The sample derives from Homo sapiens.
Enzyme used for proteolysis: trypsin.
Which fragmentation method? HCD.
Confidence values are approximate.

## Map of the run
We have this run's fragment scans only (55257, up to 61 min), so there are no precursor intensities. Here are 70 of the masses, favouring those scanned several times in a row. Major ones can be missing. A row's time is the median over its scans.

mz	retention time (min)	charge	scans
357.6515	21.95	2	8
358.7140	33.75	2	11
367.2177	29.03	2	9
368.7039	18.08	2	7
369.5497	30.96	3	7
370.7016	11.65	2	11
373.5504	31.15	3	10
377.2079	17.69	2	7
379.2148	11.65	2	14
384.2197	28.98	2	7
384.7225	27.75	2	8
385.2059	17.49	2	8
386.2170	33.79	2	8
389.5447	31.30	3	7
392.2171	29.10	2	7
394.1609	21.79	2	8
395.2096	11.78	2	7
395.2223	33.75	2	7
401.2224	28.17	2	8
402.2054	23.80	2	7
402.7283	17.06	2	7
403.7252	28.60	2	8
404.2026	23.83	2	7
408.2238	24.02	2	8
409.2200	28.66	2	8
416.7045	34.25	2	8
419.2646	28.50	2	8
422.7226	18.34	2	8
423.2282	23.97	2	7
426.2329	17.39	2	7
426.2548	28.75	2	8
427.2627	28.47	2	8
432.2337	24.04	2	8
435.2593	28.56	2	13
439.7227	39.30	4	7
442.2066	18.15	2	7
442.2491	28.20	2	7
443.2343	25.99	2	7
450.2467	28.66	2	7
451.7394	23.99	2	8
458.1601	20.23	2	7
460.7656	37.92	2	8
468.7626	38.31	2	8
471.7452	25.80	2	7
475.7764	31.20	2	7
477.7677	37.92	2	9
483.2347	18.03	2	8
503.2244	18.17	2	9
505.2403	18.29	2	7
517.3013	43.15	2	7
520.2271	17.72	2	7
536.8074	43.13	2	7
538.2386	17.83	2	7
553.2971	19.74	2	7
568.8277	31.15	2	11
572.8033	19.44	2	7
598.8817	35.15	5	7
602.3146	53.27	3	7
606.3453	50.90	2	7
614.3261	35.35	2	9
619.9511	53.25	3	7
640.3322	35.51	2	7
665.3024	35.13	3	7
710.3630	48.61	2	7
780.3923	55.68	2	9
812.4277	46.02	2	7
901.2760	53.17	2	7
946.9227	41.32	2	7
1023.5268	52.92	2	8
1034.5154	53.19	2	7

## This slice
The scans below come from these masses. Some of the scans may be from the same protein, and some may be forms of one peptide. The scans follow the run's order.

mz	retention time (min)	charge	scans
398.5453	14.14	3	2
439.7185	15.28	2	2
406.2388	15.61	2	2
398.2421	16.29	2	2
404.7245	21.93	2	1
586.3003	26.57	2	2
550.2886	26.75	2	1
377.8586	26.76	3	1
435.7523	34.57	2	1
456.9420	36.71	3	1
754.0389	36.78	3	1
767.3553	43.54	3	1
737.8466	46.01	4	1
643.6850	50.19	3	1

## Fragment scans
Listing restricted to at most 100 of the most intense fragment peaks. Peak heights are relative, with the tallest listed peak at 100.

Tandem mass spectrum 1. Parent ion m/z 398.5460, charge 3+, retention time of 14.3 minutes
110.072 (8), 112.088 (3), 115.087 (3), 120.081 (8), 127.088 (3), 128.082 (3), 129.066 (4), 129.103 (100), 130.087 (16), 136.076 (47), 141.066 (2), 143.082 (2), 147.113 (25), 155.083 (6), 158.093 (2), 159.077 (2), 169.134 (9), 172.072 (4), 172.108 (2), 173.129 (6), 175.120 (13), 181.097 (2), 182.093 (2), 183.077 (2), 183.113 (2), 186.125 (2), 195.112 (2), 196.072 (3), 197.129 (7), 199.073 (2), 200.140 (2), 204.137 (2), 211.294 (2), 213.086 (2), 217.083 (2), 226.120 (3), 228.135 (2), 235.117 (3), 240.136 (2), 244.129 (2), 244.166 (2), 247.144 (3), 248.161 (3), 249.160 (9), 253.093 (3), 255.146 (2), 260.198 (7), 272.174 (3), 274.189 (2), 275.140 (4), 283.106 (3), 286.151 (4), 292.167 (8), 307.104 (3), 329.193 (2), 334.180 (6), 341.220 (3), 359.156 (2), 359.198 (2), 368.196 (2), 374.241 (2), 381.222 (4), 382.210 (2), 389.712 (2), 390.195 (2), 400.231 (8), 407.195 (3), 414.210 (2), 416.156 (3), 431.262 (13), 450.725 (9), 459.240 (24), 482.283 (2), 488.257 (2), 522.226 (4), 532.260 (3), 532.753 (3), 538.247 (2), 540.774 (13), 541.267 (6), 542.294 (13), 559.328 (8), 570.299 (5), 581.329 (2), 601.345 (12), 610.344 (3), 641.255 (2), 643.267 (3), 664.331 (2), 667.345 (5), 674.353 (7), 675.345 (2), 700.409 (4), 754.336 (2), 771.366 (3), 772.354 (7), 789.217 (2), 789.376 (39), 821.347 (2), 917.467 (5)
First choice: LYKDN[Deamidated]QGNLK
Match probability: 90%
Other candidates: LYKDNQ[Deamidated]GNLK 5%
The doubt is over which residue is modified.
Marked peaks (first sequence): 147.113: y1, 260.198: y2, 374.241: y3, 431.262: y4, 559.328: y5, 674.353: y6, 789.376: y7, 917.467: y8, 459.240: y8(2+), 540.774: y9(2+), 129.103: y1-H2O, 130.087: y1-NH3, 542.294: y5-NH3, 771.366: y7-H2O, 772.354: y7-NH3, 450.725: y8-NH3(2+), 532.260: y9-NH3(2+), 249.160: a2, 172.072: int(GN), 200.140: int(NL-CO), 228.135: int(NL), 244.129: int(KD), 292.167: int(YK), 359.156: int(KDN[Deamidated]), 407.195: int(YKD), 136.076: immonium Y

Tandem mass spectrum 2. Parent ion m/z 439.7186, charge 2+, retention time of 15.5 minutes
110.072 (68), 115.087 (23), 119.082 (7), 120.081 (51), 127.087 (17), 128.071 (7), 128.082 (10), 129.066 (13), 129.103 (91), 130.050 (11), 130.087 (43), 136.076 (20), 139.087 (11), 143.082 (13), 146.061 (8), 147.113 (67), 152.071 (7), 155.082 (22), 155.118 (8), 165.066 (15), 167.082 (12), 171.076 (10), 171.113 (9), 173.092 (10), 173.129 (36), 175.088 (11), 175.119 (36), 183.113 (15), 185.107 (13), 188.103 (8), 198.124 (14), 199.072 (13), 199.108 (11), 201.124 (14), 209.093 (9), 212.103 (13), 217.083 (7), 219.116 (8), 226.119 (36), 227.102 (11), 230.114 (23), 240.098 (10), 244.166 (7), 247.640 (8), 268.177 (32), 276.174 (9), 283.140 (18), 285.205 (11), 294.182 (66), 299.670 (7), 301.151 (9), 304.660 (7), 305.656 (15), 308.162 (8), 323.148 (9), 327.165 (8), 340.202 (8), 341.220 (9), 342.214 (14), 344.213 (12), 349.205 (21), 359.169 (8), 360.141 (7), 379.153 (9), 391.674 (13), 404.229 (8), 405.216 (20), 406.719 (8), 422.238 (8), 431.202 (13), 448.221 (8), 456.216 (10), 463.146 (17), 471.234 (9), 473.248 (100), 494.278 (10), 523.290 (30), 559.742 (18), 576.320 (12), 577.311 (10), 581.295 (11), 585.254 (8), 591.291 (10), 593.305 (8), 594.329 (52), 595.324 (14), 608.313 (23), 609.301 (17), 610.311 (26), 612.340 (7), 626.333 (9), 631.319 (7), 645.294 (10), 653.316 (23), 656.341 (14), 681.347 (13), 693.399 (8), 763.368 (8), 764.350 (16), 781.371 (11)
First choice: PQTEEFK
Match probability: 99%
Marked peaks: 147.113: y1, 294.182: y2, 653.316: y5, 781.371: y6, 226.119: b2, 327.165: b3, 585.254: b5, 129.103: y1-H2O, 130.087: y1-NH3, 405.216: y3-H2O, 763.368: y6-H2O, 764.350: y6-NH3, 209.093: b2-NH3, 198.124: a2, 431.202: precursor-NH3(2+), 360.141: int(TEE), 120.081: immonium F

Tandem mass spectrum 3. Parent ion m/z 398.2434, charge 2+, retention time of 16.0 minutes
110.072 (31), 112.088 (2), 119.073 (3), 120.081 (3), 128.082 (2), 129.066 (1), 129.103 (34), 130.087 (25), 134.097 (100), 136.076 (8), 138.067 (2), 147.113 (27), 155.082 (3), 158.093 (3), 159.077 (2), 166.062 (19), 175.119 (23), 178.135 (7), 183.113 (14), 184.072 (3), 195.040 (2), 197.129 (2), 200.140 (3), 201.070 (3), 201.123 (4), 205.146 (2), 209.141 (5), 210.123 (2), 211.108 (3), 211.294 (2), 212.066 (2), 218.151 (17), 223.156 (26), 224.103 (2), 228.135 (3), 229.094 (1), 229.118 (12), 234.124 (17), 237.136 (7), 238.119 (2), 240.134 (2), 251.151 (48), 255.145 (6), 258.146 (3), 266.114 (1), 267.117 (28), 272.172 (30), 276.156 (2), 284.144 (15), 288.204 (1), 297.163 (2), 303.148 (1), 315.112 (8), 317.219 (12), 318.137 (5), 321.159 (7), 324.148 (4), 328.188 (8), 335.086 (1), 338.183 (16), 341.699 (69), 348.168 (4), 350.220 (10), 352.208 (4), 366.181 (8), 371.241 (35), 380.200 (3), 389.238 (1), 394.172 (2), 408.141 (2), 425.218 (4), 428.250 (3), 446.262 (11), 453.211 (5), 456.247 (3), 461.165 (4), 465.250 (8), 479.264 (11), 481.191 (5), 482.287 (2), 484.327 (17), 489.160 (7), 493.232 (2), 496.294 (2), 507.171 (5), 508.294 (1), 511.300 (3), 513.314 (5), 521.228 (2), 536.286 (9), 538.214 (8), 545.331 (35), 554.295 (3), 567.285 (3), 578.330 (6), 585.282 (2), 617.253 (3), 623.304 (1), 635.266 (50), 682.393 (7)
First choice: LHVEVAK
Match probability: 99%
Marked peaks: 147.113: y1, 218.151: y2, 317.219: y3, 446.262: y4, 545.331: y5, 682.393: y6, 341.699: y6(2+), 251.151: b2, 350.220: b3, 479.264: b4, 240.134: b4(2+), 578.330: b5, 129.103: y1-H2O, 130.087: y1-NH3, 200.140: y2-H2O, 201.123: y2-NH3, 428.250: y4-H2O, 223.156: a2, 389.238: precursor-H2O(2+), 328.188: int(VEV), 348.168: int(HVE-H2O), 366.181: int(HVE), 465.250: int(HVEV), 110.072: immonium H

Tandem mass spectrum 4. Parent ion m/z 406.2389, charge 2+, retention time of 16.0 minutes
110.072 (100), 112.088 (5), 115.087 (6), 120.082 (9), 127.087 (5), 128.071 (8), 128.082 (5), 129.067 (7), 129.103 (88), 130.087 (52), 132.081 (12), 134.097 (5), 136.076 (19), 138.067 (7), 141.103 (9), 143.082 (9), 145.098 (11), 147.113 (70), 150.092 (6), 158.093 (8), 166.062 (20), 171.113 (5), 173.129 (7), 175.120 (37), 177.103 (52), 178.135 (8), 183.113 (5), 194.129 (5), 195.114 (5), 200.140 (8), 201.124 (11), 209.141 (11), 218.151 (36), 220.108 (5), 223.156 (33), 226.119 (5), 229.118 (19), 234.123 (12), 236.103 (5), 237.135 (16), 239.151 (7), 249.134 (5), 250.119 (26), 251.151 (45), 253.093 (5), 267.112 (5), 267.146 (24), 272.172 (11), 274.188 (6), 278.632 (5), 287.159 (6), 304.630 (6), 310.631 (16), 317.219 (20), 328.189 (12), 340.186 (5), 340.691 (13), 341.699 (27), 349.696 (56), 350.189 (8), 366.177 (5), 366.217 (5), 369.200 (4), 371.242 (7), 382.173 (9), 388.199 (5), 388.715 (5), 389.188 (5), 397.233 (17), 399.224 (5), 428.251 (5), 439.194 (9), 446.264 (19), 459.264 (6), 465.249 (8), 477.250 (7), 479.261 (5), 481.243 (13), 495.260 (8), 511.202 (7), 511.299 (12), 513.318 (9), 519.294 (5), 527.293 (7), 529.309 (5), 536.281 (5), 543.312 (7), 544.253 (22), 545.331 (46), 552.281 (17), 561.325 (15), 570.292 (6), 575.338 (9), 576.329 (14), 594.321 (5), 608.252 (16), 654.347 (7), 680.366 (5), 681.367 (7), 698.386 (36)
Relative to scan 3, the neutral mass is about 15.99 Da heavier. Recurring here: that scan's y1, y2, y3, y4 and y5. Moved by the same mass: that scan's b2 to 267.146, b3 to 366.217, b4 to 495.260, b5 to 594.321, y6 to 698.386.
First choice: LH[Oxidation]VEVAK
Match probability: 75%
Marked peaks: 147.113: y1, 218.151: y2, 317.219: y3, 446.264: y4, 545.331: y5, 698.386: y6, 349.696: y6(2+), 267.146: b2, 366.217: b3, 495.260: b4, 594.321: b5, 129.103: y1-H2O, 130.087: y1-NH3, 200.140: y2-H2O, 201.124: y2-NH3, 428.251: y4-H2O, 681.367: y6-NH3, 340.691: y6-H2O(2+), 249.134: b2-H2O, 477.250: b4-H2O, 239.151: a2, 397.233: precursor-H2O(2+), 328.189: int(VEV), 382.173: int(H[Oxidation]VE), 399.224: int(VEVA), 481.243: int(H[Oxidation]VEV), 110.072: immonium H

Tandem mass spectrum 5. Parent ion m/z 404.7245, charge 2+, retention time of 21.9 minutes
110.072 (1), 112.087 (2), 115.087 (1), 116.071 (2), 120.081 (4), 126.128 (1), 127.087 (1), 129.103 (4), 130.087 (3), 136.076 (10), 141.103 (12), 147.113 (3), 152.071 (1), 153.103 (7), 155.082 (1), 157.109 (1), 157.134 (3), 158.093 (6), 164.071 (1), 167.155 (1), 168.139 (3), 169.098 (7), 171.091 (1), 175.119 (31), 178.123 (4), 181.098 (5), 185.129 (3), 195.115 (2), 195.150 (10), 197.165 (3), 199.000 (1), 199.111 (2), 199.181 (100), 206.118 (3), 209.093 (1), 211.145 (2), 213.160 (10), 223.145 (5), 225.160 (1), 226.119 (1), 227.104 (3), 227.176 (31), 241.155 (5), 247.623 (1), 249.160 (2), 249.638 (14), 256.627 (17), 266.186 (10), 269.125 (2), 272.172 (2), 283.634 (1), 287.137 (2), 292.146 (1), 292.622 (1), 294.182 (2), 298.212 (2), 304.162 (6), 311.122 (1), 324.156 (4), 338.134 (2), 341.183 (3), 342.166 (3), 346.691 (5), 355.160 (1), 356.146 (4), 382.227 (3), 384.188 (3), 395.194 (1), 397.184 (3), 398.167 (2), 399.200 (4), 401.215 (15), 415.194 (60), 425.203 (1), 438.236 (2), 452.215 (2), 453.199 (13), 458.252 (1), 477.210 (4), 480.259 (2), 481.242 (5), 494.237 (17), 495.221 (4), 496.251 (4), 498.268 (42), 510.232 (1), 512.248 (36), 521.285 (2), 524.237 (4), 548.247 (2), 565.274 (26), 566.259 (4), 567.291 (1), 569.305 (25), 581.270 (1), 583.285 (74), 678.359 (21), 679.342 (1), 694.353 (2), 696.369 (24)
First choice: LLSSEMK isolated at M+1
Match probability: 10%
Other candidates: LKANFNT isolated at M+1 10%; LLSESMK isolated at M+1 5%
More than one peptide fits the precursor and some of the fragments.
Marked peaks (first sequence): 147.113: y1, 494.237: y4, 247.623: y4(2+), 581.270: y5, 694.353: y6, 227.176: b2, 129.103: y1-H2O, 130.087: y1-NH3, 477.210: y4-NH3, 199.181: a2

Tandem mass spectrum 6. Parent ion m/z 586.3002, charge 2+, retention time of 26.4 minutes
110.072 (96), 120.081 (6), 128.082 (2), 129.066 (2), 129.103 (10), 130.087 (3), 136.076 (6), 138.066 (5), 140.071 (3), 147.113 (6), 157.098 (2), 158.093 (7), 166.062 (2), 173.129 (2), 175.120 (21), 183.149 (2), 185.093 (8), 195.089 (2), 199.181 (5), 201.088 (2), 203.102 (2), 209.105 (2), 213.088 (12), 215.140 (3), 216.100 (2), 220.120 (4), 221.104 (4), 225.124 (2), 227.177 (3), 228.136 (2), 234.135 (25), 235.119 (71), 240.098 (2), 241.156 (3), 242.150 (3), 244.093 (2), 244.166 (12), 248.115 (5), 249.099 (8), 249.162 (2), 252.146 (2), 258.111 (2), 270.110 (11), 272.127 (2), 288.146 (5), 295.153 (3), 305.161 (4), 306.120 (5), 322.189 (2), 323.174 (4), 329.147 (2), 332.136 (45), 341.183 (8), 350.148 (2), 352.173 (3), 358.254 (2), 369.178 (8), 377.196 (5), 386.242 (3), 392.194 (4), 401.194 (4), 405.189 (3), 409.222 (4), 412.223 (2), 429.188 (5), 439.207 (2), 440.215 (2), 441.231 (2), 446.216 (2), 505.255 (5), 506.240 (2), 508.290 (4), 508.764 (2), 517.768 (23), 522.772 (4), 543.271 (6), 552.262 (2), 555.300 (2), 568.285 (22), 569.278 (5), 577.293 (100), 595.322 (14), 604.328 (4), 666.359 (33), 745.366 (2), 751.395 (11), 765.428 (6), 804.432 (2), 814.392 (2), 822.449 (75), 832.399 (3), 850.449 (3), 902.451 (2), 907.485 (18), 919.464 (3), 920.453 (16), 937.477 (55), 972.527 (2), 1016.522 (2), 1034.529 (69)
First choice: HPDGVASVSFR
Match probability: 99%
Marked peaks: 175.120: y1, 322.189: y2, 409.222: y3, 508.290: y4, 595.322: y5, 666.359: y6, 765.428: y7, 822.449: y8, 937.477: y9, 1034.529: y10, 517.768: y10(2+), 235.119: b2, 350.148: b3, 506.240: b5, 158.093: y1-NH3, 305.161: y2-NH3, 392.194: y3-NH3, 804.432: y8-H2O, 919.464: y9-H2O, 920.453: y9-NH3, 1016.522: y10-H2O, 508.764: y10-H2O(2+), 332.136: b3-H2O, 745.366: b8-H2O, 832.399: b9-H2O, 577.293: precursor-H2O(2+), 129.103: int(GV-CO), 157.098: int(GV), 185.093: int(PD-CO), 213.088: int(PD), 228.136: int(GVA), 270.110: int(PDG), 272.127: int(DGV), 369.178: int(PDGV), 440.215: int(PDGVA), 110.072: immonium H, 120.081: immonium F

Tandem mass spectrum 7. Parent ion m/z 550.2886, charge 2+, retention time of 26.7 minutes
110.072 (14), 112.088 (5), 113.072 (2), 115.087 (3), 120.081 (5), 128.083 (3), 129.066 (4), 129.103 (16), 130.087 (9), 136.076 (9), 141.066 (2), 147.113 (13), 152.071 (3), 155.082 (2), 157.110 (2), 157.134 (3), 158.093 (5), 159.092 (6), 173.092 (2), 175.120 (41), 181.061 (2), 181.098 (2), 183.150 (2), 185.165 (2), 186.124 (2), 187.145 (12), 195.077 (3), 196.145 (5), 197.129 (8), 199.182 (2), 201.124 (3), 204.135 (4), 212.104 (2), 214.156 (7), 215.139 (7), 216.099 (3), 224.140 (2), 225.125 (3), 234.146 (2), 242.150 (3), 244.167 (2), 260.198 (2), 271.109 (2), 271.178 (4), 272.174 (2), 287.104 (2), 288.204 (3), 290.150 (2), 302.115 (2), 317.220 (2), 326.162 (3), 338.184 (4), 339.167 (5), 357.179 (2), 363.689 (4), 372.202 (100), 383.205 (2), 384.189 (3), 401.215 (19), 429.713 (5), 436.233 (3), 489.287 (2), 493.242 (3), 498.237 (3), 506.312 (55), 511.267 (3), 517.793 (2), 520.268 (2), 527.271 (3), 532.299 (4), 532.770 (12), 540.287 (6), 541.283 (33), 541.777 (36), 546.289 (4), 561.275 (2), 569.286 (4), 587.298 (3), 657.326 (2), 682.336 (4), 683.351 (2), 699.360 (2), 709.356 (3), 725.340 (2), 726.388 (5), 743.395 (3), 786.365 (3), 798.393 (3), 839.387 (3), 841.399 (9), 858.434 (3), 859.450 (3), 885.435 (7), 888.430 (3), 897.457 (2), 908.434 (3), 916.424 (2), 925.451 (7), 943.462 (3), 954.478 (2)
First choice: QLDWRPER
Match probability: 75%
Marked peaks: 175.120: y1, 401.215: y3, 743.395: y5, 372.202: y5(2+), 858.434: y6, 429.713: y6(2+), 242.150: b2, 357.179: b3, 699.360: b5, 925.451: b7, 157.110: y1-H2O, 158.093: y1-NH3, 383.205: y3-H2O, 384.189: y3-NH3, 540.287: y4-NH3, 363.689: y5-NH3(2+), 841.399: y6-NH3, 954.478: y7-NH3, 224.140: b2-H2O, 225.125: b2-NH3, 339.167: b3-H2O, 682.336: b5-NH3, 908.434: b7-NH3, 214.156: a2, 897.457: a7, 541.283: precursor-H2O(2+), 541.777: precursor-NH3(2+), 302.115: int(DW), 569.286: int(WRPE), 112.088: immonium R-NH3, 159.092: immonium W

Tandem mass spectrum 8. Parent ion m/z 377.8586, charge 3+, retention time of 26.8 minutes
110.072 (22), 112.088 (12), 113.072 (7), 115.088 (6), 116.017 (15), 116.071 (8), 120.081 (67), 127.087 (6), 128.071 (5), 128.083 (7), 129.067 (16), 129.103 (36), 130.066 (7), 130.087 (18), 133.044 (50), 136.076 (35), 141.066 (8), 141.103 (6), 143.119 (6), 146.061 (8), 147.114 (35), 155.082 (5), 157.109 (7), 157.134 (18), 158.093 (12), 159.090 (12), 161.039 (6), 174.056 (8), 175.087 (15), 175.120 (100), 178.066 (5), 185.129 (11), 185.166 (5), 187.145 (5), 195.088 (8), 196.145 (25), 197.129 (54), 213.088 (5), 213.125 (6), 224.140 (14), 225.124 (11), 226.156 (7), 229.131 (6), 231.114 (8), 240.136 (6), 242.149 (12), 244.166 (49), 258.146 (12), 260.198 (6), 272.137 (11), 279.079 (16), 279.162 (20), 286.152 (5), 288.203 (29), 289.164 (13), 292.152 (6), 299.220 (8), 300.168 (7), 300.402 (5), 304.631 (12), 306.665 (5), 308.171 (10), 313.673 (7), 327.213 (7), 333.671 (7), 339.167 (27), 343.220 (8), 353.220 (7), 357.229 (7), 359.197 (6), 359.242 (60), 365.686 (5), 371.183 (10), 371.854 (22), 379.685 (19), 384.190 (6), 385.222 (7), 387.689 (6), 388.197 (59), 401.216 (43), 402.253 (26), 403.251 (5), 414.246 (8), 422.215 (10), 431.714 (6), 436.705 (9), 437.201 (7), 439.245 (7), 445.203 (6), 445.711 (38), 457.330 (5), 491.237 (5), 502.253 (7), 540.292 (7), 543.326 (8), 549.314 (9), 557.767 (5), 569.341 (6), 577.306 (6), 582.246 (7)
First choice: QLDW[Dioxidation]RPER
Match probability: 90%
Marked peaks: 175.120: y1, 401.216: y3, 279.162: y4(2+), 388.197: y5(2+), 445.711: y6(2+), 502.253: y7(2+), 242.149: b2, 157.109: y1-H2O, 158.093: y1-NH3, 286.152: y2-H2O, 384.190: y3-NH3, 540.292: y4-NH3, 379.685: y5-NH3(2+), 436.705: y6-H2O(2+), 437.201: y6-NH3(2+), 224.140: b2-H2O, 225.124: b2-NH3, 339.167: b3-H2O, 371.854: precursor-H2O(3+), 112.088: immonium R-NH3, 159.090: immonium W

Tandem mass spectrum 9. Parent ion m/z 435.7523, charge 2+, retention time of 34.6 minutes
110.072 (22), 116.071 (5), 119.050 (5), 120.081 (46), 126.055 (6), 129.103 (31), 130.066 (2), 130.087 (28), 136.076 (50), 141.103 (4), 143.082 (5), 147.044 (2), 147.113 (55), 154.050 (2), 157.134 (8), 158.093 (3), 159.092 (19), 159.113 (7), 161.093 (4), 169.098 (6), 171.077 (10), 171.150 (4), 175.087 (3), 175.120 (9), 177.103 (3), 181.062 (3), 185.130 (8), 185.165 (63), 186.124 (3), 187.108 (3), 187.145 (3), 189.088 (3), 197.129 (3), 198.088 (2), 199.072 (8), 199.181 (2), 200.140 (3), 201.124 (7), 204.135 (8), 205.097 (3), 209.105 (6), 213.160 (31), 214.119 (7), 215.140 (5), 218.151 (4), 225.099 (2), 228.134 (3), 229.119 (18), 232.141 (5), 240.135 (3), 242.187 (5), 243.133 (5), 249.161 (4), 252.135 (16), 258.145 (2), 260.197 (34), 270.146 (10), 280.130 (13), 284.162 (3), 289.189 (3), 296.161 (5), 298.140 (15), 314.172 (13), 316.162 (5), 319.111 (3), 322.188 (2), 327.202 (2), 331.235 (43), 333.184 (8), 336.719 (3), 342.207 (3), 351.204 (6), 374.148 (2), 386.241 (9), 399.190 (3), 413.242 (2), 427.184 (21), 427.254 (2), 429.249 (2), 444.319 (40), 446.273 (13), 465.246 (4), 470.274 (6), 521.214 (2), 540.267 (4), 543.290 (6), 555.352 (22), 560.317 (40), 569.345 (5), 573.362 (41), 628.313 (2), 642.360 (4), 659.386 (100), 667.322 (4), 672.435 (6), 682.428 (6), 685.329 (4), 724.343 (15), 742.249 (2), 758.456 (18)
First choice: ES[Dehydrated]VELALK
Match probability: 55%
Other candidates: E[Dehydrated]SVELALK 30%
The doubt is over which residue is modified.
Marked peaks (first sequence): 147.113: y1, 260.197: y2, 331.235: y3, 444.319: y4, 573.362: y5, 672.435: y6, 336.719: y6(2+), 199.072: b2, 298.140: b3, 427.184: b4, 540.267: b5, 129.103: y1-H2O, 130.087: y1-NH3, 242.187: y2-H2O, 555.352: y5-H2O, 181.062: b2-H2O, 280.130: b3-H2O, 171.077: a2, 270.146: a3, 399.190: a4, 296.161: int(ELA-H2O), 314.172: int(ELA), 413.242: int(VELA), 427.254: int(ELAL)

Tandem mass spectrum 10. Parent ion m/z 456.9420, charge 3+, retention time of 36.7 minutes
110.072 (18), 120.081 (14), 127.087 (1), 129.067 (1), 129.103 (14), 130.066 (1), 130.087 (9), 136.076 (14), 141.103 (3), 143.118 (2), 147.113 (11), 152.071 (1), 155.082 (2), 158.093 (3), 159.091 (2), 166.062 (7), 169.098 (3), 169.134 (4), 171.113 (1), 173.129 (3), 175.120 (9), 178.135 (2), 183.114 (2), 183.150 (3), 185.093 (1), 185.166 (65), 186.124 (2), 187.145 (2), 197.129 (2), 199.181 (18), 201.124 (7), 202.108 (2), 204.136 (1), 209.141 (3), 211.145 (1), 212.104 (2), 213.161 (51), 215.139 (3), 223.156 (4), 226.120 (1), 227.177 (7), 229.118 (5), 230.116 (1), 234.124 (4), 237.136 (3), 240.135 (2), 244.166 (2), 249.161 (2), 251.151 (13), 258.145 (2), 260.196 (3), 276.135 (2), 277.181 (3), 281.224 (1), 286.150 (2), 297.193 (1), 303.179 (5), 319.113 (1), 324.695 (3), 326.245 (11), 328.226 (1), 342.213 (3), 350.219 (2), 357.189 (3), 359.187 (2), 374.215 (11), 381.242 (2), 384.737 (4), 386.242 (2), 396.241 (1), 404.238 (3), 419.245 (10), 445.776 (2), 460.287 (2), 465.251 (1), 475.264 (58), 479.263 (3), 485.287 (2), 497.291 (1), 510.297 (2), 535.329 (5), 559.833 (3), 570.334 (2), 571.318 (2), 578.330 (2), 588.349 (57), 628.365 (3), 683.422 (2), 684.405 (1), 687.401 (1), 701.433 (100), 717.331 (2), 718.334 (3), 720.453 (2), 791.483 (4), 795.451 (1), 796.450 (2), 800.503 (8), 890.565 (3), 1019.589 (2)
Relative to scan 3, this peptide measures about 573.33 Da heavier. Shared peaks include scan 3's b2, b3, b4, b4(2+), b5 and y1. Shifted by that mass, divided by the ion's charge: that scan's y2 to 791.483 (y6 here), y4 to 1019.589 (y8 here), y6(2+) to 628.365 (y10(2+) here).
First choice: LHVEVAK[Carbamidomethyl]FQLK
Match probability: 75%
Marked peaks: 147.113: y1, 260.196: y2, 535.329: y4, 720.453: y5, 791.483: y6, 396.241: y6(2+), 445.776: y7(2+), 1019.589: y8, 510.297: y8(2+), 559.833: y9(2+), 628.365: y10(2+), 419.245: y10(3+), 251.151: b2, 350.219: b3, 479.263: b4, 240.135: b4(2+), 578.330: b5, 129.103: y1-H2O, 130.087: y1-NH3, 223.156: a2, 110.072: immonium H, 120.081: immonium F

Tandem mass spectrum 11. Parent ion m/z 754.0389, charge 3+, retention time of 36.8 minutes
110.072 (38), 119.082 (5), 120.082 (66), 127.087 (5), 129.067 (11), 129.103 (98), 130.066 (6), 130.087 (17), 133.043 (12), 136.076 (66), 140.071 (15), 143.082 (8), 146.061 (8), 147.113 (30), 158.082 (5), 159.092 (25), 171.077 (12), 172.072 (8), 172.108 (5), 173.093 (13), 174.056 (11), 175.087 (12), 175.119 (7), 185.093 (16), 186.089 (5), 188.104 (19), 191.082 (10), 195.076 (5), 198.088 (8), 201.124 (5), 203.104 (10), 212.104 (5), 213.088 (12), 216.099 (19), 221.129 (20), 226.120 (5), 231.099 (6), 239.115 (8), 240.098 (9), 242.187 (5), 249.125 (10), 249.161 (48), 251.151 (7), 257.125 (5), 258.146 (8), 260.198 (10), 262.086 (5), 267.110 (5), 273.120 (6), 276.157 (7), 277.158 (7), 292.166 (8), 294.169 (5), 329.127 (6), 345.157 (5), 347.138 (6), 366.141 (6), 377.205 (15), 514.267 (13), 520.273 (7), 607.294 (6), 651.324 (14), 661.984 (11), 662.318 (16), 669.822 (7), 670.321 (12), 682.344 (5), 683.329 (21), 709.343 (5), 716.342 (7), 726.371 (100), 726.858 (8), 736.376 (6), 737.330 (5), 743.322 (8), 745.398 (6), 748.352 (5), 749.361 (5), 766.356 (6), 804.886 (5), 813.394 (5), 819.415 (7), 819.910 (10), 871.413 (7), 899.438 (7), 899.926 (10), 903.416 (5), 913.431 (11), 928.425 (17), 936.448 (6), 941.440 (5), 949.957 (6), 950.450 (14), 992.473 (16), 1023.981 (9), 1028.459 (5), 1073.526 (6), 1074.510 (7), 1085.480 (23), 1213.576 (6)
First choice: LYKDNQGNLKGDGLC[Carbamidomethyl]C[Carbamidomethyl]YLK isolated at M+1
Match probability: 50%
Other candidates: LYKDN[Deamidated]QGNLKGDGLC[Carbamidomethyl]C[Carbamidomethyl]YLK 35%
The 1 Da shift has two readings: isotope or deamidation.
Marked peaks (first sequence): 147.113: y1, 260.198: y2, 743.322: y5, 913.431: y7, 1028.459: y8, 1085.480: y9, 1213.576: y10, 607.294: y10(2+), 749.361: y13(2+), 813.394: y14(2+), 1073.526: y18(2+), 277.158: b2, 520.273: b4, 819.415: b7, 129.103: y1-H2O, 130.087: y1-NH3, 242.187: y2-H2O, 804.886: y14-NH3(2+), 249.161: a2, 133.043: immonium C(cam), 136.076: immonium Y

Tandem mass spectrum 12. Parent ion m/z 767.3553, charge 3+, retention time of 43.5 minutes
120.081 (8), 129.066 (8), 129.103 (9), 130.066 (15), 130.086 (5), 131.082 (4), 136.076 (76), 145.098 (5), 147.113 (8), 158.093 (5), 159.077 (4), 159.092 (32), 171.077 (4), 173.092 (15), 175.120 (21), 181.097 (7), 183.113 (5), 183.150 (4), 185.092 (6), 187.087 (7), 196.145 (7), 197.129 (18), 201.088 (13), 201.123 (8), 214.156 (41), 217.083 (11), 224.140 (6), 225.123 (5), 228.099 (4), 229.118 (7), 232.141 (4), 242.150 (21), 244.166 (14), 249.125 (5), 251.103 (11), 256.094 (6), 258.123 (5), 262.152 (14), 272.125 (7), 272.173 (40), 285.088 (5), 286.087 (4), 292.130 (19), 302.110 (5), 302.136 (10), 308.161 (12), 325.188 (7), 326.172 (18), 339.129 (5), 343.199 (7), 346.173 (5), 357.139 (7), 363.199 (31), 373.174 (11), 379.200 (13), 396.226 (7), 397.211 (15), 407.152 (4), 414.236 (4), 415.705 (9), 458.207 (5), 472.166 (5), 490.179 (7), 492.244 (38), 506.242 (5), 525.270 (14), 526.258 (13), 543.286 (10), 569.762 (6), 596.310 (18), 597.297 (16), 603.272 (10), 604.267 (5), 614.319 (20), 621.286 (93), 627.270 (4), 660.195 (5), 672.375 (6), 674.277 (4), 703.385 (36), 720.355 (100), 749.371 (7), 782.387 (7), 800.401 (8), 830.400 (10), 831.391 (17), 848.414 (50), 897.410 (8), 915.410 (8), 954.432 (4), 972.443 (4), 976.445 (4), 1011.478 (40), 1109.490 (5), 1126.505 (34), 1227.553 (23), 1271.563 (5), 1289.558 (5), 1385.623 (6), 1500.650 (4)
First choice: QITAQ[Deamidated]AWDGTTDYQVEETSR
Match probability: 99%
Marked peaks: 175.120: y1, 262.152: y2, 363.199: y3, 492.244: y4, 621.286: y5, 720.355: y6, 848.414: y7, 1011.478: y8, 506.242: y8(2+), 1126.505: y9, 1227.553: y10, 1385.623: y12, 1500.650: y13, 242.150: b2, 343.199: b3, 414.236: b4, 614.319: b6, 800.401: b7, 972.443: b9, 1289.558: b12, 158.093: y1-NH3, 346.173: y3-NH3, 603.272: y5-H2O, 830.400: y7-H2O, 831.391: y7-NH3, 415.705: y7-H2O(2+), 224.140: b2-H2O, 225.123: b2-NH3, 325.188: b3-H2O, 326.172: b3-NH3, 396.226: b4-H2O, 397.211: b4-NH3, 525.270: b5-H2O, 526.258: b5-NH3, 596.310: b6-H2O, 782.387: b7-H2O, 897.410: b8-H2O, 954.432: b9-H2O, 1271.563: b12-H2O, 214.156: a2, 131.082: int(GT-CO), 145.098: int(TA-CO), 159.077: int(GT), 173.092: int(TA), 201.088: int(AQ[Deamidated]), 201.123: int(VE-CO), 217.083: int(TD), 229.118: int(VE), 258.123: int(AW), 272.125: int(AQ[Deamidated]A), 292.130: int(YQ), 302.136: int(TAQ[Deamidated]), 373.174: int(TAQ[Deamidated]A), 458.207: int(AQ[Deamidated]AW), 136.076: immonium Y, 159.092: immonium W

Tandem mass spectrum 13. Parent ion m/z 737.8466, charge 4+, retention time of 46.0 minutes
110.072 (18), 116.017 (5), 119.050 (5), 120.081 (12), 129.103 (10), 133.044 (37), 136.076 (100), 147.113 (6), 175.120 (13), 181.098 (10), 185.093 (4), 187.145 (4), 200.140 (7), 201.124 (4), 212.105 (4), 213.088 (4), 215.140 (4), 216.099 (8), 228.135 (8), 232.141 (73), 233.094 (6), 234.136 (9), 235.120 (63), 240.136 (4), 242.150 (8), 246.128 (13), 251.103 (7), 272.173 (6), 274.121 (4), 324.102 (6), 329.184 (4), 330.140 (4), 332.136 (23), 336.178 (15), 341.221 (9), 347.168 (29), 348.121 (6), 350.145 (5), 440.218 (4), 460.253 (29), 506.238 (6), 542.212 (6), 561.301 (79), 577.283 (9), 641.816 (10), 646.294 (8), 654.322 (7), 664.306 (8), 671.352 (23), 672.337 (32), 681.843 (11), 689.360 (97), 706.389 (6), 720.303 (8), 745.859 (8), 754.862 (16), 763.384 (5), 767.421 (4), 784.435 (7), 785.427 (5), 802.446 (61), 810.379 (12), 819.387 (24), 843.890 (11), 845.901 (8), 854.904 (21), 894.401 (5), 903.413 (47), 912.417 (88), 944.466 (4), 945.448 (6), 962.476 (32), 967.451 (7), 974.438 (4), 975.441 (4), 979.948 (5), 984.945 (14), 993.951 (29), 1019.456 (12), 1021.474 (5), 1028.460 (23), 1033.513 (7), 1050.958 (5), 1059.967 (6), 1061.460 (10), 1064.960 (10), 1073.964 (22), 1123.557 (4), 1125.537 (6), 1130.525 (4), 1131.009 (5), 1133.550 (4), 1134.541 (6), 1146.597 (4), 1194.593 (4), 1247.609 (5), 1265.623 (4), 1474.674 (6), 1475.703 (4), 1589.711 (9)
First choice: unidentified

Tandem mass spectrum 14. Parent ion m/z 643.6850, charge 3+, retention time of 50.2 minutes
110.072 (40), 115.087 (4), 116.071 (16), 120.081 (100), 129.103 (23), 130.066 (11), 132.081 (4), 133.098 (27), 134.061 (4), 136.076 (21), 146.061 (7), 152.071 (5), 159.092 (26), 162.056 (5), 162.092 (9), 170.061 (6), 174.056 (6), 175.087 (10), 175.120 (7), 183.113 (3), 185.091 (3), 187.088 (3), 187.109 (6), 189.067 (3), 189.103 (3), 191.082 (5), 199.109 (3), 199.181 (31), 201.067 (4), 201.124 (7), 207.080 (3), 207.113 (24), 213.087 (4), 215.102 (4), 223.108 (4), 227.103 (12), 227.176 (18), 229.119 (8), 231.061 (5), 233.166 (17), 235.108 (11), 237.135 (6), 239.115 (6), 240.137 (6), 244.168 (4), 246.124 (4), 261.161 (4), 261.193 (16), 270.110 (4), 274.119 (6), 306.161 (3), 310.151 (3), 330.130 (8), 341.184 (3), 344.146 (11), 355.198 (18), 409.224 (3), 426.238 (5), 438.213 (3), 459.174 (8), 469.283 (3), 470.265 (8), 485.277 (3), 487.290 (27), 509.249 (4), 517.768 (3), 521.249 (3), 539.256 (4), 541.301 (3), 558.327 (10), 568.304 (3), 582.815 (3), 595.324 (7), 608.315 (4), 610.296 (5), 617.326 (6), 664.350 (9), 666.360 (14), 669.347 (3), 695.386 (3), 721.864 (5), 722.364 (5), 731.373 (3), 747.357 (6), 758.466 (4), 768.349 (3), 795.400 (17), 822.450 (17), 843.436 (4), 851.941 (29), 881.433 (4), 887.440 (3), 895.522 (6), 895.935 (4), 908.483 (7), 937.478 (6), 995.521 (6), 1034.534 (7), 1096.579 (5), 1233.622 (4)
Against scan 6, the neutral mass is about 757.45 Da heavier. Shared peaks include scan 6's y1, y3, y5, y6, y8, y9, y10 and y10(2+).
First choice: LLLFDRHPDGVASVSFR
Match probability: 99%
Marked peaks: 175.120: y1, 409.224: y3, 595.324: y5, 666.360: y6, 822.450: y8, 937.478: y9, 1034.534: y10, 517.768: y10(2+), 664.350: y12(2+), 721.864: y13(2+), 795.400: y14(2+), 851.941: y15(2+), 908.483: y16(2+), 227.176: b2, 758.466: b6, 895.522: b7, 582.815: b10(2+), 199.181: a2, 270.110: int(PDG), 110.072: immonium H, 120.081: immonium F, 722.364: y13(2+)+i

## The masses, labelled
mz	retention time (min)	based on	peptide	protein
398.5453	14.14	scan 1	LYKDN[Deamidated]QGNLK (site uncertain)	HTATSF1
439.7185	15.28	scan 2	PQTEEFK	HTATSF1
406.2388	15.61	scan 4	LH[Oxidation]VEVAK (uncertain)	HTATSF1, if the peptide is right
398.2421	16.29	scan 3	LHVEVAK	HTATSF1
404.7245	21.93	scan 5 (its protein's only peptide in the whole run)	LLSSEMK isolated at M+1 (only a guess)	CCDC13, if the peptide is right (rests on one peptide)
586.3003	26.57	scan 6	HPDGVASVSFR	HTATSF1
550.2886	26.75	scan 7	QLDWRPER (uncertain)	HTATSF1, if the peptide is right
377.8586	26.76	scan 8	QLDW[Dioxidation]RPER	HTATSF1
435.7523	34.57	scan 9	ES[Dehydrated]VELALK (site uncertain)	HTATSF1
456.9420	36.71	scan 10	LHVEVAK[Carbamidomethyl]FQLK (uncertain)	HTATSF1, if the peptide is right
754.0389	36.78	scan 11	LYKDNQGNLKGDGLC[Carbamidomethyl]C[Carbamidomethyl]YLK isolated at M+1 (uncertain)	HTATSF1
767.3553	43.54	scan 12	QITAQ[Deamidated]AWDGTTDYQVEETSR	HTATSF1
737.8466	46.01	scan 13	unknown	-
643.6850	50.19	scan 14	LLLFDRHPDGVASVSFR	HTATSF1

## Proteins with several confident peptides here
- Scans 1, 2, 3, 6, 8, 9, 11, 12 and 14: 9 peptides of 17S U2 SnRNP complex component HTATSF1 (HTATSF1, O43719). These scans cover residues 163-169, 172-190, 192-199, 211-217, 246-253, 304-320 and 341-360 of its 755 residues. Scans 4, 7 and 10 may belong here too.